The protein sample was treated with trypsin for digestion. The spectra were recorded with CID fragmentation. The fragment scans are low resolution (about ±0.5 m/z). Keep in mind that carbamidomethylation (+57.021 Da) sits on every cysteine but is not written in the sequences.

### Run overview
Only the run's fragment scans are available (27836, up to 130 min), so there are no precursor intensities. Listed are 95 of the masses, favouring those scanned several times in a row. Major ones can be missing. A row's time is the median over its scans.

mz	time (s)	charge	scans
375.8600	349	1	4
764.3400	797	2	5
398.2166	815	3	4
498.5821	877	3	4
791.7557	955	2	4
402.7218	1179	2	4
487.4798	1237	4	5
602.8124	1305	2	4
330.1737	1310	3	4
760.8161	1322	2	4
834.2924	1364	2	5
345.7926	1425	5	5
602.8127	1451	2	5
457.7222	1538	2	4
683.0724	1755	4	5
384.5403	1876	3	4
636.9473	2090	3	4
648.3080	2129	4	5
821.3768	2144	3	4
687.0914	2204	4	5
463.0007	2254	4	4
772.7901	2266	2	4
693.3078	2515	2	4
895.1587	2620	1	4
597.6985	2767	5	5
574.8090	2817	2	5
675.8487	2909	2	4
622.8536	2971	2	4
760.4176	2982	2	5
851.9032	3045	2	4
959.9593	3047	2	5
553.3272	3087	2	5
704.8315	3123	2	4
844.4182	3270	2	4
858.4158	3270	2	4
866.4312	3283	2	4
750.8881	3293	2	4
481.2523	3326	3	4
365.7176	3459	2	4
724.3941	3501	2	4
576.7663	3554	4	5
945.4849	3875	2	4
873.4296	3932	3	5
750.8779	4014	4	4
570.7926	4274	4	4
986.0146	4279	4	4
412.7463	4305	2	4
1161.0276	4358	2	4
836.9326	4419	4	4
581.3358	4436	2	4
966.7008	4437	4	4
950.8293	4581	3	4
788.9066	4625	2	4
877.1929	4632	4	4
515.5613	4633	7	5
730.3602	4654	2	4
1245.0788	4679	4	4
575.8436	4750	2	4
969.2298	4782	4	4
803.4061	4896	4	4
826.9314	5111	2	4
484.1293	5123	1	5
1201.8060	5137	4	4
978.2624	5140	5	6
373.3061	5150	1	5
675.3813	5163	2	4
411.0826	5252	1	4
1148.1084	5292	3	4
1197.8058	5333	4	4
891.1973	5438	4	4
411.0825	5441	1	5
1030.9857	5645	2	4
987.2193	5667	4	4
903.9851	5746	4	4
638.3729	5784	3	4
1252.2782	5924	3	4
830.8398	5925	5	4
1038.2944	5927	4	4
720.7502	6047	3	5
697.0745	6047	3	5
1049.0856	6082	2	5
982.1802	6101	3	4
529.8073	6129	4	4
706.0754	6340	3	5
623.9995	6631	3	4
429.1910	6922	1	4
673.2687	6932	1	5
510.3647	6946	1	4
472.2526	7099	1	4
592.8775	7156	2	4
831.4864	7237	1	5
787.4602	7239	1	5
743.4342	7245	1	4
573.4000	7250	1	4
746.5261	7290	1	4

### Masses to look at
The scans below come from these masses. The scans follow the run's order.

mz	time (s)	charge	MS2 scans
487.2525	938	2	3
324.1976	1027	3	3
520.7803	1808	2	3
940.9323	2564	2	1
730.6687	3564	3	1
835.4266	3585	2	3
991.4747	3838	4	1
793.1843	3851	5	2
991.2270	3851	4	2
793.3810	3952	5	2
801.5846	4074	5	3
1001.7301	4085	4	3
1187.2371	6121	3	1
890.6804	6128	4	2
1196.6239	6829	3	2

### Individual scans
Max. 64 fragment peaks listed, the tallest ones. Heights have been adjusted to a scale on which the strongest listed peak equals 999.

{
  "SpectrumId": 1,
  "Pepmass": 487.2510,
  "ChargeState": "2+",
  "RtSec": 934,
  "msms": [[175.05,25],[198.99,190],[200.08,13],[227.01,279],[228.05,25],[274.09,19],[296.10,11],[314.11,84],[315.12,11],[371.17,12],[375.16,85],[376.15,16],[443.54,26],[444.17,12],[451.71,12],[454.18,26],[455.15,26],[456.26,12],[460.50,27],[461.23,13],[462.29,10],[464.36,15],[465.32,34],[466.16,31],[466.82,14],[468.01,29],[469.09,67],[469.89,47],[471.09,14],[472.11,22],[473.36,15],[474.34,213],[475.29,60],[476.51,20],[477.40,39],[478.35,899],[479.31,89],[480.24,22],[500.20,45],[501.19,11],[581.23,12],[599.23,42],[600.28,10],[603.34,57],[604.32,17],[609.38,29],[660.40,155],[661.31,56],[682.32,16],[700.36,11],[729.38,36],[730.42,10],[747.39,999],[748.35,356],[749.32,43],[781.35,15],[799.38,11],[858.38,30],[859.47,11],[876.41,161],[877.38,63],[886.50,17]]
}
Likeliest peptide: PESGEVTVR (confidence 99%)
Fragment matches: 175.05 = y1 | 198.99 = a2 | 227.01 = b2 | 314.11 = b3 | 375.16 = y3 | 376.15 = y3+i | 474.34 = y4 | 475.29 = y4+i | 478.35 = prec-H2O²⁺ | 500.20 = b5 | 501.19 = b5+i | 599.23 = b6 | 600.28 = b6+i | 603.34 = y5 | 604.32 = y5+i | 660.40 = y6 | 661.31 = y6+i | 729.38 = y7-H2O | 747.39 = y7 | 748.35 = y7+i | 858.38 = y8-H2O | 876.41 = y8 | 877.38 = y8+i

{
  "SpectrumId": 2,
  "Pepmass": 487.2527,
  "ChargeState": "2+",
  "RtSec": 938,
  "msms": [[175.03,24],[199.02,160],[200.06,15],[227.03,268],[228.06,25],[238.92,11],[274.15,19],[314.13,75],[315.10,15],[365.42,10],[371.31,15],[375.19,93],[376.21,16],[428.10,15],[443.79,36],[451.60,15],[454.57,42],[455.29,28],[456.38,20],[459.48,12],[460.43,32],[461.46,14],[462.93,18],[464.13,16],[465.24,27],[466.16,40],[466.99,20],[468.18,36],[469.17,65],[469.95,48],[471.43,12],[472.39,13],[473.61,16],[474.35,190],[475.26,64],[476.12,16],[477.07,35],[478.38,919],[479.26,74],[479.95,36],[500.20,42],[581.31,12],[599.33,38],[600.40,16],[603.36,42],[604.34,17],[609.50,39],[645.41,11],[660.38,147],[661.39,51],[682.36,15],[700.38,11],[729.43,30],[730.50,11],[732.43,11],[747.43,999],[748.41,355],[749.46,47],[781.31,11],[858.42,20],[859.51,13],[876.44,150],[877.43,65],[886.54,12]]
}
Same precursor as scan 1 and at about the same time. Recurring here: scan 1's b6, y1, y3, y4, y5, y6, y7 and y8.
Likeliest peptide: PESGEVTVR (confidence 99%)
Fragment matches: 175.03 = y1 | 199.02 = a2 | 227.03 = b2 | 314.13 = b3 | 375.19 = y3 | 376.21 = y3+i | 474.35 = y4 | 475.26 = y4+i | 478.38 = prec-H2O²⁺ | 500.20 = b5 | 599.33 = b6 | 600.40 = b6+i | 603.36 = y5 | 604.34 = y5+i | 660.38 = y6 | 661.39 = y6+i | 729.43 = y7-H2O | 730.50 = y7-H2O+i | 747.43 = y7 | 748.41 = y7+i | 858.42 = y8-H2O | 876.44 = y8 | 877.43 = y8+i

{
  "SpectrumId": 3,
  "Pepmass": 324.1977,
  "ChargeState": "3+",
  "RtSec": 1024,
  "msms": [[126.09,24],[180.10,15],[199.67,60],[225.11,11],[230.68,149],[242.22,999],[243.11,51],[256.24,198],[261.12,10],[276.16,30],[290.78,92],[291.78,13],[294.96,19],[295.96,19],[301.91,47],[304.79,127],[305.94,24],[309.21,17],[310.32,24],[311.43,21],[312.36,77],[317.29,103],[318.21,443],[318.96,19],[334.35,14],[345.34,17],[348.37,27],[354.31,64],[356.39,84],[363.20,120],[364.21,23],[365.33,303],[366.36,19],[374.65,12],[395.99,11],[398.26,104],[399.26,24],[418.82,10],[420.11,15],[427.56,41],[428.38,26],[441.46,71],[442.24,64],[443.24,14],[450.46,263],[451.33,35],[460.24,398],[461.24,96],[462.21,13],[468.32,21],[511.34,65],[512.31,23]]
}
Likeliest peptide: RVGTPAITR (confidence 45%); else none of these (confidence 55%)
Fragment matches: 230.68 = y4²⁺ | 256.24 = b2 or b5²⁺ | 276.16 = y2 | 318.21 = prec-H2O³⁺ | 348.37 = b7²⁺ | 460.24 = y4 | 461.24 = y4+i | 511.34 = b5 | 512.31 = b5+i

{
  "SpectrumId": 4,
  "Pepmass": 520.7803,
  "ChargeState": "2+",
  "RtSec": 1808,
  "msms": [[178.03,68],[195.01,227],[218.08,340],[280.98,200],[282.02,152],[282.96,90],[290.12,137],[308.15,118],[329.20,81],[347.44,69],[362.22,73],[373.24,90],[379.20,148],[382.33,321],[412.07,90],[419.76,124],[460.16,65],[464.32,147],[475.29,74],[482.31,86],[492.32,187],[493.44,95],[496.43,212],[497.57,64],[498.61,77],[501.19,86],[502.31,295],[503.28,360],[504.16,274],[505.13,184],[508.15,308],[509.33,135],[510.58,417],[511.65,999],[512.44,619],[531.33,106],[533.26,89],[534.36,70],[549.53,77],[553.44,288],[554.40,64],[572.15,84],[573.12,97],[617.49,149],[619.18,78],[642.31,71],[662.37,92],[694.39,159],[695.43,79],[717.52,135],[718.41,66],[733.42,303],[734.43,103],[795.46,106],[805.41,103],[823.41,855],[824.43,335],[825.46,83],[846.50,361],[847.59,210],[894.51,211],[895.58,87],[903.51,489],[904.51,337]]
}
Likeliest peptide: no reliable match

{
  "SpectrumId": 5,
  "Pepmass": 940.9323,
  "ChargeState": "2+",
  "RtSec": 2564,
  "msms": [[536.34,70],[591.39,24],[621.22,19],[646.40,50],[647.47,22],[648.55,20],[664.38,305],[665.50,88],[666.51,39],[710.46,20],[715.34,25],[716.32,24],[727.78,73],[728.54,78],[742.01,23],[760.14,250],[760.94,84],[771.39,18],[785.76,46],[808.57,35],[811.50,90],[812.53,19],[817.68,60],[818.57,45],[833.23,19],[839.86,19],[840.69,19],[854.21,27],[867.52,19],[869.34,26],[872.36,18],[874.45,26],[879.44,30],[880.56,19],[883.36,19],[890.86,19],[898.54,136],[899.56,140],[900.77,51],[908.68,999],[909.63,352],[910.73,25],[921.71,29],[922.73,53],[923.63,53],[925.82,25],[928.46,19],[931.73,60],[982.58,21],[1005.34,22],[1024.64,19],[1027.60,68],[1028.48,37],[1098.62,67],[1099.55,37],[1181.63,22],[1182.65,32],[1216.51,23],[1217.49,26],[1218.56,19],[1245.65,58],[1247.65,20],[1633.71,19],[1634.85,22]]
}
Likeliest peptide: FVDSGEM(ox)AESFPYRTK picked at isotope +1 (confidence 95%)
Fragment matches: 646.40 = y5-H2O | 664.38 = y5 | 665.50 = y5+i | 760.14 = y13²⁺ | 811.50 = y6 | 812.53 = y6+i | 898.54 = y7 | 982.58 = b9 | 1027.60 = y8 | 1028.48 = y8+i | 1098.62 = y9 | 1099.55 = y9+i | 1216.51 = b11 | 1245.65 = y10

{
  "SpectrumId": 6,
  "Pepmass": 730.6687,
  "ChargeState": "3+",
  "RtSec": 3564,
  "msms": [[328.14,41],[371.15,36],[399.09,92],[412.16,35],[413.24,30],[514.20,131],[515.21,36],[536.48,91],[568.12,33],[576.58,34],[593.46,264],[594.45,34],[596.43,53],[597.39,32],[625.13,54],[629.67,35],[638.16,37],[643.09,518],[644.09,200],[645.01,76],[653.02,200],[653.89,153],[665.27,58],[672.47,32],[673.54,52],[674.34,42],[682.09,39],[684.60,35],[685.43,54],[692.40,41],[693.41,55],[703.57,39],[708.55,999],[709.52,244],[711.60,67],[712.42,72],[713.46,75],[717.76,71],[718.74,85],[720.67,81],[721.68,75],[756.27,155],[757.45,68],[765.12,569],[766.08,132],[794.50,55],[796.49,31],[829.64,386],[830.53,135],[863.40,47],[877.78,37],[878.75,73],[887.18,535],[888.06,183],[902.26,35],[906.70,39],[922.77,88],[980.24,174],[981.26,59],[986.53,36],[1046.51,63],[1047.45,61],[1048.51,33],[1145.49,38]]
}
Likeliest peptide: ETDADEIMVNGQIFDHQAR picked at isotope +1 (confidence 85%); else ETDADEIMVN(deam)GQIFDHQAR (confidence 5%)
Fragment matches (best match): 328.14 = b3-H2O | 399.09 = b4-H2O | 514.20 = b5-H2O | 515.21 = b5-H2O+i | 536.48 = y9²⁺ | 593.46 = y10²⁺ | 643.09 = y11²⁺ | 708.55 = y12²⁺ | 765.12 = y13²⁺ | 829.64 = y14²⁺ | 887.18 = y15²⁺ | 922.77 = y16²⁺ | 980.24 = y17²⁺

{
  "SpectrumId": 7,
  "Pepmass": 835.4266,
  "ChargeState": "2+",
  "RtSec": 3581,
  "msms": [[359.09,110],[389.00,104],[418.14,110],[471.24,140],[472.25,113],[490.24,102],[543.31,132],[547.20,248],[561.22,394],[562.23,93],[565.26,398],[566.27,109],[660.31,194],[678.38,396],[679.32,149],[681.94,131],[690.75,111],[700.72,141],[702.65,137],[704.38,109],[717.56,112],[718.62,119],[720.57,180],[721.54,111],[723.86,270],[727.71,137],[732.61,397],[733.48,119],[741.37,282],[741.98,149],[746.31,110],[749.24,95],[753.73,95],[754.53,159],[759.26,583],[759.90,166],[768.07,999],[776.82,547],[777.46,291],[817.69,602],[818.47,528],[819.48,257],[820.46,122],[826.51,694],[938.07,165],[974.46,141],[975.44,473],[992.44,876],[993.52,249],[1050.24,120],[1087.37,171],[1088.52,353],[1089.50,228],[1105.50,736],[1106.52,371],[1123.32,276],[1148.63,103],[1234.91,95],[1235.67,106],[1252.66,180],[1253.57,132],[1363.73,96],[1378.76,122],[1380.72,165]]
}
Likeliest peptide: QYTEKADGVIFQTAV (confidence 99%)
Fragment matches: 418.14 = y4 | 565.26 = y5 | 566.27 = y5+i | 660.31 = y6-H2O | 678.38 = y6 | 679.32 = y6+i | 704.38 = b6-NH3 | 741.37 = b13²⁺ | 776.82 = b14²⁺ | 777.46 = y7 | 826.51 = prec-H2O²⁺ | 974.46 = b9-H2O | 975.44 = b9-NH3 | 992.44 = b9 | 993.52 = b9+i | 1088.52 = b10-NH3 | 1089.50 = b10-NH3+i | 1105.50 = b10 | 1106.52 = b10+i | 1148.63 = y11 | 1235.67 = b11-NH3 | 1252.66 = b11 | 1253.57 = b11+i | 1378.76 = y13 | 1380.72 = b12

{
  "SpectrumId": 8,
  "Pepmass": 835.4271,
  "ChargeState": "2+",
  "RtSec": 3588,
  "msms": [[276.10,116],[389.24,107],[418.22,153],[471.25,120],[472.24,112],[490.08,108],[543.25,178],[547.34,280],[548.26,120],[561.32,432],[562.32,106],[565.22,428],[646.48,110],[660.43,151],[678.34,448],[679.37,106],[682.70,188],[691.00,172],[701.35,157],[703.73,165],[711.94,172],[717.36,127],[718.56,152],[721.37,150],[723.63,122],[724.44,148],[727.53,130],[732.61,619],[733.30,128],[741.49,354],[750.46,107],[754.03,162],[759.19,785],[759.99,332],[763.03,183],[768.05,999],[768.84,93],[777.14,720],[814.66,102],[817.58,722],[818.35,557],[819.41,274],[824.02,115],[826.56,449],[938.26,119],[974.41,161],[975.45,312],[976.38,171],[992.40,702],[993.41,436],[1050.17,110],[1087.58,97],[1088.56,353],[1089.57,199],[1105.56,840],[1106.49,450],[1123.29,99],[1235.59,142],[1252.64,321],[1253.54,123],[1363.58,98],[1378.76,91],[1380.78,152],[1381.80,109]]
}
Same precursor as scan 7 and at about the same time. Recurring here: that scan's b10, b11, b12, b13²⁺, y4, y5, y6 and y13.
Likeliest peptide: QYTEKADGVIFQTAV (confidence 99%)
Fragment matches: 418.22 = y4 | 547.34 = y5-H2O | 565.22 = y5 | 678.34 = y6 | 679.37 = y6+i | 691.00 = b12²⁺ | 721.37 = b6 | 741.49 = b13²⁺ | 826.56 = prec-H2O²⁺ | 974.41 = b9-H2O | 992.40 = b9 | 993.41 = b9+i | 1087.58 = b10-H2O | 1105.56 = b10 | 1106.49 = b10+i | 1235.59 = b11-NH3 | 1252.64 = b11 | 1253.54 = b11+i | 1363.58 = b12-NH3 | 1378.76 = y13 | 1380.78 = b12 | 1381.80 = b12+i

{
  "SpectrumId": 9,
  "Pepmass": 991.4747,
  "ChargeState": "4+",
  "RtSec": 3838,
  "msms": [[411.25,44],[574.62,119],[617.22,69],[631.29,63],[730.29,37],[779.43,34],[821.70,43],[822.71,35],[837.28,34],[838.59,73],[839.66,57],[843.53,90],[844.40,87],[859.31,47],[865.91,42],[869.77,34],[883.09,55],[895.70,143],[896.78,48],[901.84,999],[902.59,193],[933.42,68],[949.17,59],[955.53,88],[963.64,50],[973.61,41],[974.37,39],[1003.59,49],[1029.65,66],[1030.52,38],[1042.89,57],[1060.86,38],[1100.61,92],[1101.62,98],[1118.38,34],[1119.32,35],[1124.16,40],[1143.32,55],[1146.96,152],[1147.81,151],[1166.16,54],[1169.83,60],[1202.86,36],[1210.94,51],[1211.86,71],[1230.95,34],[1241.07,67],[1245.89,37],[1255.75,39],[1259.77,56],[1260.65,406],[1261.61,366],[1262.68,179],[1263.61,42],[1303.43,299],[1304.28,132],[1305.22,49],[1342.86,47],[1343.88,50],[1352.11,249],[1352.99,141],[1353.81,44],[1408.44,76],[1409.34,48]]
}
Likeliest peptide: LGYTTGHIWACPPSEGDDYIFHCHPPDQKIPKPK picked at isotope +1 (confidence 40%); else LGYTTGHIWACPPSEGDDYIFHCHPPDQ(deam)KIPKPK (confidence 25%); else none of these (confidence 35%)
Fragment matches (best match): 574.62 = y10²⁺ | 838.59 = y7 | 843.53 = b8 | 901.84 = y23³⁺ | 1029.65 = b9 | 1030.52 = b9+i | 1100.61 = b10 | 1146.96 = y19²⁺ | 1259.77 = b22²⁺ | 1260.65 = b11 | 1261.61 = b11+i | 1303.43 = y22²⁺ | 1352.11 = y23²⁺

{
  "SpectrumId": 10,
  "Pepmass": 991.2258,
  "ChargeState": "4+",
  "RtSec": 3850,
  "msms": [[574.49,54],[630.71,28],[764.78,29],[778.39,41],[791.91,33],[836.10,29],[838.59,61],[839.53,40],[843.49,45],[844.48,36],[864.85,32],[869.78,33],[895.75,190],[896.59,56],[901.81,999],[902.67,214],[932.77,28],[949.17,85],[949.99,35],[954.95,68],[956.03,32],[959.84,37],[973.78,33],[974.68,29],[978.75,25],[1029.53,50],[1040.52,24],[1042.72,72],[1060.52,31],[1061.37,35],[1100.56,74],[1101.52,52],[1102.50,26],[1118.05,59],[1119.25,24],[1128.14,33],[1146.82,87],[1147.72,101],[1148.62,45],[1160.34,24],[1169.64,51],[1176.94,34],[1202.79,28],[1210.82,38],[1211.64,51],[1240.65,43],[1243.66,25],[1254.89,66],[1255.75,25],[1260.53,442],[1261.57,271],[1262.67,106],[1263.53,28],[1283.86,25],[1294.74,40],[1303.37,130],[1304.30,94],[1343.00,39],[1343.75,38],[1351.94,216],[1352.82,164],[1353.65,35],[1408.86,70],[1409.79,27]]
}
Likeliest peptide: LGYTTGHIWACPPSEGDDYIFHCHPPDQKIPKPK (confidence 99%)
Fragment matches: 838.59 = y7 | 839.53 = y7+i | 843.49 = b8 | 901.81 = y23³⁺ | 949.17 = y24-H2O³⁺ or y24-NH3³⁺ | 1029.53 = b9 | 1060.52 = y17²⁺ | 1100.56 = b10 | 1101.52 = b10+i | 1146.82 = y19²⁺ | 1147.72 = y10 | 1148.62 = y10+i | 1260.53 = b11 | 1261.57 = b11+i | 1303.37 = y22²⁺ | 1351.94 = y23²⁺

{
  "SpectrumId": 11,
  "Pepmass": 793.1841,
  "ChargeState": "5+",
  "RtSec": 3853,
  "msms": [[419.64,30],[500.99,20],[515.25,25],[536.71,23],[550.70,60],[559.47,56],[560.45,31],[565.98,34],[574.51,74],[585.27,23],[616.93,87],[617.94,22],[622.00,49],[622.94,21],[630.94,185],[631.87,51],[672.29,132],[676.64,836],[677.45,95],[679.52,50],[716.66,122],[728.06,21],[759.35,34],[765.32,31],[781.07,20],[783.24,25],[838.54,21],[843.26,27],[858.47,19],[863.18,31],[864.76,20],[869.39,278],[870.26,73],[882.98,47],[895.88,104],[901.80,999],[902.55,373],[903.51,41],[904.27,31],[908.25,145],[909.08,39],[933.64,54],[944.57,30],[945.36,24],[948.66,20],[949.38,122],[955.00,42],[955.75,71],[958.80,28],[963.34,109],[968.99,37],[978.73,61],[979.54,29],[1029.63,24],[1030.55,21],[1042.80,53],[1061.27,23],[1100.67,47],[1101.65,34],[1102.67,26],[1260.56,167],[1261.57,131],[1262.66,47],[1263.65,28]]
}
Same neutral mass as scan 10, in a different charge state and at about the same time. Recurring here: scan 10's b9, b10, b11, y7 and y23³⁺.
Likeliest peptide: LGYTTGHIWACPPSEGDDYIFHCHPPDQKIPKPK (confidence 90%)
Fragment matches: 630.94 = b11²⁺ | 838.54 = y7 | 869.39 = y22³⁺ | 901.80 = y23³⁺ | 1029.63 = b9 | 1100.67 = b10 | 1101.65 = b10+i | 1260.56 = b11 | 1261.57 = b11+i

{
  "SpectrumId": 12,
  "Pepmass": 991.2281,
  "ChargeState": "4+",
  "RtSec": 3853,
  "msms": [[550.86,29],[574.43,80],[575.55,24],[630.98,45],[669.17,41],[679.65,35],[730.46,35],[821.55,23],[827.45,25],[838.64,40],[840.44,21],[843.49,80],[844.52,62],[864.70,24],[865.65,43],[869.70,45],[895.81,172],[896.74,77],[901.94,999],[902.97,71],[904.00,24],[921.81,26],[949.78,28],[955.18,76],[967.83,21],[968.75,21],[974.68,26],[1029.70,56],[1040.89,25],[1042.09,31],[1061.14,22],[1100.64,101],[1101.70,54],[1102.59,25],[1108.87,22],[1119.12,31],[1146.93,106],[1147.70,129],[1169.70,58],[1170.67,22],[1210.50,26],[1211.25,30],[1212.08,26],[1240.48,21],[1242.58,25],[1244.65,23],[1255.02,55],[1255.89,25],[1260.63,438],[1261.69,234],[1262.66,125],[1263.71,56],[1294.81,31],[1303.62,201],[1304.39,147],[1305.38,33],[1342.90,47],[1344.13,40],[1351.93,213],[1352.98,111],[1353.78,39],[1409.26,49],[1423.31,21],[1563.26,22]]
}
The same neutral mass as scan 11, at another charge and at about the same time. Recurring here: that scan's b9, b10, b11 and y7.
Likeliest peptide: LGYTTGHIWACPPSEGDDYIFHCHPPDQKIPKPK (confidence 99%)
Fragment matches: 550.86 = b10²⁺ | 574.43 = y10²⁺ | 730.46 = b7 | 821.55 = y7-NH3 | 838.64 = y7 | 843.49 = b8 | 895.81 = y23-H2O³⁺ or y23-NH3³⁺ | 1029.70 = b9 | 1100.64 = b10 | 1101.70 = b10+i | 1146.93 = y19²⁺ | 1147.70 = y10 | 1211.25 = y20²⁺ | 1242.58 = b11-H2O | 1260.63 = b11 | 1261.69 = b11+i | 1303.62 = y22²⁺ | 1351.93 = y23²⁺

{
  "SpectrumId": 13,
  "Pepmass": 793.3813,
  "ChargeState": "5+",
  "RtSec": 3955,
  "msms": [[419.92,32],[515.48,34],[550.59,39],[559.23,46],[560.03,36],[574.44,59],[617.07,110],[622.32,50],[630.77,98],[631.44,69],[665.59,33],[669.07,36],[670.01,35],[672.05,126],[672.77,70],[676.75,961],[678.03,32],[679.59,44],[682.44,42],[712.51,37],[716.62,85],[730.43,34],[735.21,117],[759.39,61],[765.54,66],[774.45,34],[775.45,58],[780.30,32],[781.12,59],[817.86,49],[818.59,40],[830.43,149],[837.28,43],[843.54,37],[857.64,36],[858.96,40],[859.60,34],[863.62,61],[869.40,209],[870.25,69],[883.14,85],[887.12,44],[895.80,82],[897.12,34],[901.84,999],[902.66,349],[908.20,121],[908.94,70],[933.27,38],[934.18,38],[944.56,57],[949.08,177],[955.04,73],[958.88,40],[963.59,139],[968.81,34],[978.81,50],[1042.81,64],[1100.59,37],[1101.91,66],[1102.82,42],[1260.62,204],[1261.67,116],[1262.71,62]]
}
Likeliest peptide: LGYTTGHIWACPPSEGDDYIFHCHPPDQKIPKPK picked at isotope +1 (confidence 65%); else none of these (confidence 35%)
Fragment matches: 630.77 = b11²⁺ | 730.43 = b7 | 843.54 = b8 | 869.40 = y22³⁺ | 901.84 = y23³⁺ | 1100.59 = b10 | 1260.62 = b11 | 1261.67 = b11+i

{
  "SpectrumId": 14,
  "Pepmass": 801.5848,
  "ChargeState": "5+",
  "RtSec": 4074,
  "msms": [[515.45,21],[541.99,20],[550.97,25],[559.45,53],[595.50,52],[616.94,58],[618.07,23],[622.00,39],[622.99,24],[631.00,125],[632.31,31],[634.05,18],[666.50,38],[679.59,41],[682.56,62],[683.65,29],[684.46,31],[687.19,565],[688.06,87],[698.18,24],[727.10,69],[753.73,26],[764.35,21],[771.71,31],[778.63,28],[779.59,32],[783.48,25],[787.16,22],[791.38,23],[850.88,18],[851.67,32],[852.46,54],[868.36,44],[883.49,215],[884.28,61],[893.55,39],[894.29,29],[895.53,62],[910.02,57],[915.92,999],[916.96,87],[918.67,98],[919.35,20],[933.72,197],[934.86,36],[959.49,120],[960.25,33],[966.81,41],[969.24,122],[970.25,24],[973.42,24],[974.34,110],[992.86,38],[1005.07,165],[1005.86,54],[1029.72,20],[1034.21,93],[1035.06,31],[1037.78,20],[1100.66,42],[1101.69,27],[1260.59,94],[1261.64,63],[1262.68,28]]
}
Likeliest peptide: LGYTTGHIWACPPSEGDDYIFHCHPPDQKIPK(ac)PK (confidence 40%); else LGYTTGHIWACPPSEGDDYIFHCHPPDQK(ac)IPKPK (confidence 40%); else LGYTTGHIWACPPSEGDDYIFHCHPPDQKIPKPK(ac) (confidence 10%)
Fragment matches (best match): 631.00 = b11²⁺ | 883.49 = y22³⁺ | 915.92 = y23³⁺ | 969.24 = y24³⁺ | 1100.66 = b10 | 1101.69 = b10+i | 1260.59 = b11 | 1261.64 = b11+i

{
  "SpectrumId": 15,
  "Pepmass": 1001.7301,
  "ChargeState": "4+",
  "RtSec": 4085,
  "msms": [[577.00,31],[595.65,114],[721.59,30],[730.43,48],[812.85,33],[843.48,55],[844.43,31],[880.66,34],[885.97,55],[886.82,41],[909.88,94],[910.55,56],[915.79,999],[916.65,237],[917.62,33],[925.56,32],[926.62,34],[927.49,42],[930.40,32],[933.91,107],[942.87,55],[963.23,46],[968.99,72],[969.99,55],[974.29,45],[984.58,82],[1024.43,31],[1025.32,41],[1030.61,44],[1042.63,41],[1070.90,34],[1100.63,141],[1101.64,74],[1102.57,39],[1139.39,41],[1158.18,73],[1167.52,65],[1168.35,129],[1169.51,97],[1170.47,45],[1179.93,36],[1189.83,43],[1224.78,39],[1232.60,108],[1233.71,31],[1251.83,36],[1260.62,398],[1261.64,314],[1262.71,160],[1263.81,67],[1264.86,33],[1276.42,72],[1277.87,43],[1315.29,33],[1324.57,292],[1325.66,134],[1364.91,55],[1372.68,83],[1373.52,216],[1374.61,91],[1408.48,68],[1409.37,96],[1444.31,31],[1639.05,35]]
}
Likeliest peptide: LGYTTGHIWACPPSEGDDYIFHCHPPDQKIPK(ac)PK (confidence 45%); else LGYTTGHIWACPPSEGDDYIFHCHPPDQK(ac)IPKPK (confidence 40%)
Fragment matches (best match): 595.65 = y10²⁺ | 730.43 = b7 | 843.48 = b8 | 844.43 = b8+i | 880.66 = y7 | 885.97 = y14²⁺ | 915.79 = y23³⁺ | 1100.63 = b10 | 1101.64 = b10+i | 1167.52 = y19²⁺ | 1189.83 = y10 | 1260.62 = b11 | 1261.64 = b11+i | 1324.57 = y22²⁺ | 1372.68 = y23²⁺

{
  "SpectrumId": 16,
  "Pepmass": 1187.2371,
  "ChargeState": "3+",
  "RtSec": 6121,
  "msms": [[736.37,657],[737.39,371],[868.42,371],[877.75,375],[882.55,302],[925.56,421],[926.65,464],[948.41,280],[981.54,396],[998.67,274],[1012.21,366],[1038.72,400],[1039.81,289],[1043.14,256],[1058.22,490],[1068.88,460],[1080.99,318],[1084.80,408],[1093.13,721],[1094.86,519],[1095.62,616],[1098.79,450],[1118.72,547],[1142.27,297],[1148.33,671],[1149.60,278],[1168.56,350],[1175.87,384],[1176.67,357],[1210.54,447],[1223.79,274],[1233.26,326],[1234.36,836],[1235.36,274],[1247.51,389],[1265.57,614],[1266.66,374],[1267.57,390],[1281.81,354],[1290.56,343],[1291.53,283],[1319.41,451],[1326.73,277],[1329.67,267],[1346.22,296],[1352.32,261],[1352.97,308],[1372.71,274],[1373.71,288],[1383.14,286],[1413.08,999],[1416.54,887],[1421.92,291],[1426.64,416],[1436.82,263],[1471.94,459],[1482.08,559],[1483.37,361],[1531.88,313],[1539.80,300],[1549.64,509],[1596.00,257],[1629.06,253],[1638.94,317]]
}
Likeliest peptide: ANVSQVMHIIGDVAGRDCVLVDDMIDTGGTLCK (confidence 90%)
Fragment matches: 736.37 = y7 | 737.39 = y7+i | 882.55 = b17²⁺ | 1012.21 = b19²⁺ | 1068.88 = b20²⁺ | 1095.62 = y10 | 1098.79 = y20²⁺ | 1148.33 = y21²⁺ | 1175.87 = b22²⁺ | 1210.54 = y11 | 1233.26 = b23²⁺ | 1234.36 = y23²⁺ | 1265.57 = b12 | 1266.66 = b12+i | 1290.56 = y24²⁺ | 1346.22 = b25-H2O²⁺ | 1413.08 = b26²⁺

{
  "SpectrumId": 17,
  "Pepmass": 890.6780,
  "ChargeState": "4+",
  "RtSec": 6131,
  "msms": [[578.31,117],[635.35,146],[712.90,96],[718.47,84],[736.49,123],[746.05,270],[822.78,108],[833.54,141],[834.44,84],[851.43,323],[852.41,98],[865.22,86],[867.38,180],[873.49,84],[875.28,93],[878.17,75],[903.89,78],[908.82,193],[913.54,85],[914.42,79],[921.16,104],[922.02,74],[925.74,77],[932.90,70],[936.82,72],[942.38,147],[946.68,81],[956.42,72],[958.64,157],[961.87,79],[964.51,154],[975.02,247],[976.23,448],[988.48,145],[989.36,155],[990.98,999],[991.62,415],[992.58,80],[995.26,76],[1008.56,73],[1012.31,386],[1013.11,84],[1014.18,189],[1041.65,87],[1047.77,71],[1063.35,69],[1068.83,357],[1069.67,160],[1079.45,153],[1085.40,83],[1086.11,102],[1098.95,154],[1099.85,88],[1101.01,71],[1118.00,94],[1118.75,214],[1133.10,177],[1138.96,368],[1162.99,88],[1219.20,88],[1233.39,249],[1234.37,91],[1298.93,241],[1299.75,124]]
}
The same neutral mass as scan 16, in a different charge state and at about the same time. Shared peaks include scan 16's b19²⁺, b20²⁺, b23²⁺ and y7.
Likeliest peptide: ANVSQVMHIIGDVAGRDCVLVDDMIDTGGTLCK (confidence 99%)
Fragment matches: 578.31 = y5 | 635.35 = y6 | 712.90 = y13²⁺ or b20³⁺ | 718.47 = b14²⁺ or y7-H2O | 736.49 = y7 | 851.43 = y8 | 852.41 = y8+i | 867.38 = b8 | 956.42 = y17²⁺ | 964.51 = y9 | 976.23 = b27³⁺ | 1012.31 = b19²⁺ | 1047.77 = b30³⁺ | 1063.35 = y19²⁺ | 1068.83 = b20²⁺ | 1118.00 = b21²⁺ | 1138.96 = b32³⁺ | 1233.39 = b23²⁺ | 1298.93 = b24²⁺

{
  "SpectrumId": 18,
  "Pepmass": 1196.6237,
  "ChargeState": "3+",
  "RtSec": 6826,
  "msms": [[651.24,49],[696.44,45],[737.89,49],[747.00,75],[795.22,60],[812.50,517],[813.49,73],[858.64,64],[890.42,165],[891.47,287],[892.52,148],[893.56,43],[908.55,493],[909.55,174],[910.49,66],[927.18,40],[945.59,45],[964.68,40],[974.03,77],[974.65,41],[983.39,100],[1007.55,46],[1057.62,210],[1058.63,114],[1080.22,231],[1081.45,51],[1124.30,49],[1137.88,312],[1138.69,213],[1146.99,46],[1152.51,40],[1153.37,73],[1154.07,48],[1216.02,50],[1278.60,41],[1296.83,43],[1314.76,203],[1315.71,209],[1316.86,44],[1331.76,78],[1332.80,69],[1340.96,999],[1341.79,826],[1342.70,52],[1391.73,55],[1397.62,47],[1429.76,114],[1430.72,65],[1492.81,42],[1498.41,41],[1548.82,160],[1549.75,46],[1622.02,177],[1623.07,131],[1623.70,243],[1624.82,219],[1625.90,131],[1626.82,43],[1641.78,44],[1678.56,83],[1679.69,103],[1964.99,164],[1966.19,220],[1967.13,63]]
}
Likeliest peptide: LIAGPAANSLPPIVDPDPLIPCDLMDGRDAFLTL (confidence 90%)
Fragment matches: 812.50 = y14²⁺ or b17-H2O²⁺ | 890.42 = b10-H2O | 891.47 = b10-NH3 | 892.52 = y8 | 893.56 = y8+i | 908.55 = b10 | 909.55 = b10+i | 983.39 = b20²⁺ | 1007.55 = y9 | 1080.22 = y19²⁺ | 1137.88 = y20²⁺ | 1296.83 = b14-H2O | 1314.76 = b14 | 1315.71 = b14+i | 1331.76 = y24-H2O²⁺ | 1340.96 = y24²⁺ | 1429.76 = b15 | 1430.72 = b15+i | 1622.02 = b31²⁺ | 1623.70 = y14 | 1624.82 = y14+i | 1641.78 = b17 | 1678.56 = b32²⁺ | 1964.99 = b20 | 1966.19 = b20+i

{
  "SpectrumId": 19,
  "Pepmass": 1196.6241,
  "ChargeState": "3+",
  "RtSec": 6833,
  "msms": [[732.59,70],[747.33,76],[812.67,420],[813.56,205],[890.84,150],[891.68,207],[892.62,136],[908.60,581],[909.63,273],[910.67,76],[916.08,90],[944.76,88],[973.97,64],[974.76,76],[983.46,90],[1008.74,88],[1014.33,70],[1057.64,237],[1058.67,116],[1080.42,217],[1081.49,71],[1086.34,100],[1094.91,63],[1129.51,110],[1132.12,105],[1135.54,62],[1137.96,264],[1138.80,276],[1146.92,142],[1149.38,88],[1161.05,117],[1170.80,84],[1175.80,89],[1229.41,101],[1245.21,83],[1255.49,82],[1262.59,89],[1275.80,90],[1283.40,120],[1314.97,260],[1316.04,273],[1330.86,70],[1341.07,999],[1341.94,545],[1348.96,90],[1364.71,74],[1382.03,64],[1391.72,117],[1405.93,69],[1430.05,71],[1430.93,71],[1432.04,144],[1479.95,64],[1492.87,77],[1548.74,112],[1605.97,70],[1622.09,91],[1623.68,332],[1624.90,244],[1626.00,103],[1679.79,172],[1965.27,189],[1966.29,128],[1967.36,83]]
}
The same precursor as scan 18 and at about the same time. Recurring here: scan 18's b15, b20, b20²⁺, b31²⁺, y14, y19²⁺, y20²⁺ and y24²⁺.
Likeliest peptide: LIAGPAANSLPPIVDPDPLIPCDLMDGRDAFLTL (confidence 90%)
Fragment matches: 812.67 = y14²⁺ or b17-H2O²⁺ | 891.68 = b10-NH3 | 908.60 = b10 | 909.63 = b10+i | 983.46 = b20²⁺ | 1080.42 = y19²⁺ | 1137.96 = y20²⁺ | 1138.80 = y10 | 1314.97 = b14 | 1341.07 = y24²⁺ | 1348.96 = b26²⁺ | 1430.05 = b15 | 1430.93 = b15+i | 1432.04 = y26-H2O²⁺ | 1548.74 = b30²⁺ | 1605.97 = y14-H2O | 1622.09 = b31²⁺ | 1623.68 = y14 | 1965.27 = b20 | 1966.29 = b20+i

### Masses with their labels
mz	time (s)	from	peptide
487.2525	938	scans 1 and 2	PESGEVTVR
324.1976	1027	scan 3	RVGTPAITR (only a guess)
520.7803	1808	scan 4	unlabelled
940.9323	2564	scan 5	FVDSGEM(ox)AESFPYRTK picked at isotope +1
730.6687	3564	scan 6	ETDADEIMVNGQIFDHQAR picked at isotope +1 (modification uncertain)
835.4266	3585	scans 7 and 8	QYTEKADGVIFQTAV
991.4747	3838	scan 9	LGYTTGHIWACPPSEGDDYIFHCHPPDQKIPKPK picked at isotope +1 (only a guess)
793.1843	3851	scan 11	LGYTTGHIWACPPSEGDDYIFHCHPPDQKIPKPK
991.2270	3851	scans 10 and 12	LGYTTGHIWACPPSEGDDYIFHCHPPDQKIPKPK
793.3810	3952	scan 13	LGYTTGHIWACPPSEGDDYIFHCHPPDQKIPKPK picked at isotope +1 (uncertain)
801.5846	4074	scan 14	LGYTTGHIWACPPSEGDDYIFHCHPPDQKIPK(ac)PK (site uncertain)
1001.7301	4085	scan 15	LGYTTGHIWACPPSEGDDYIFHCHPPDQKIPK(ac)PK (site uncertain)
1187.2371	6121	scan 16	ANVSQVMHIIGDVAGRDCVLVDDMIDTGGTLCK
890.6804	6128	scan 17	ANVSQVMHIIGDVAGRDCVLVDDMIDTGGTLCK
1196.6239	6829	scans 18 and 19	LIAGPAANSLPPIVDPDPLIPCDLMDGRDAFLTL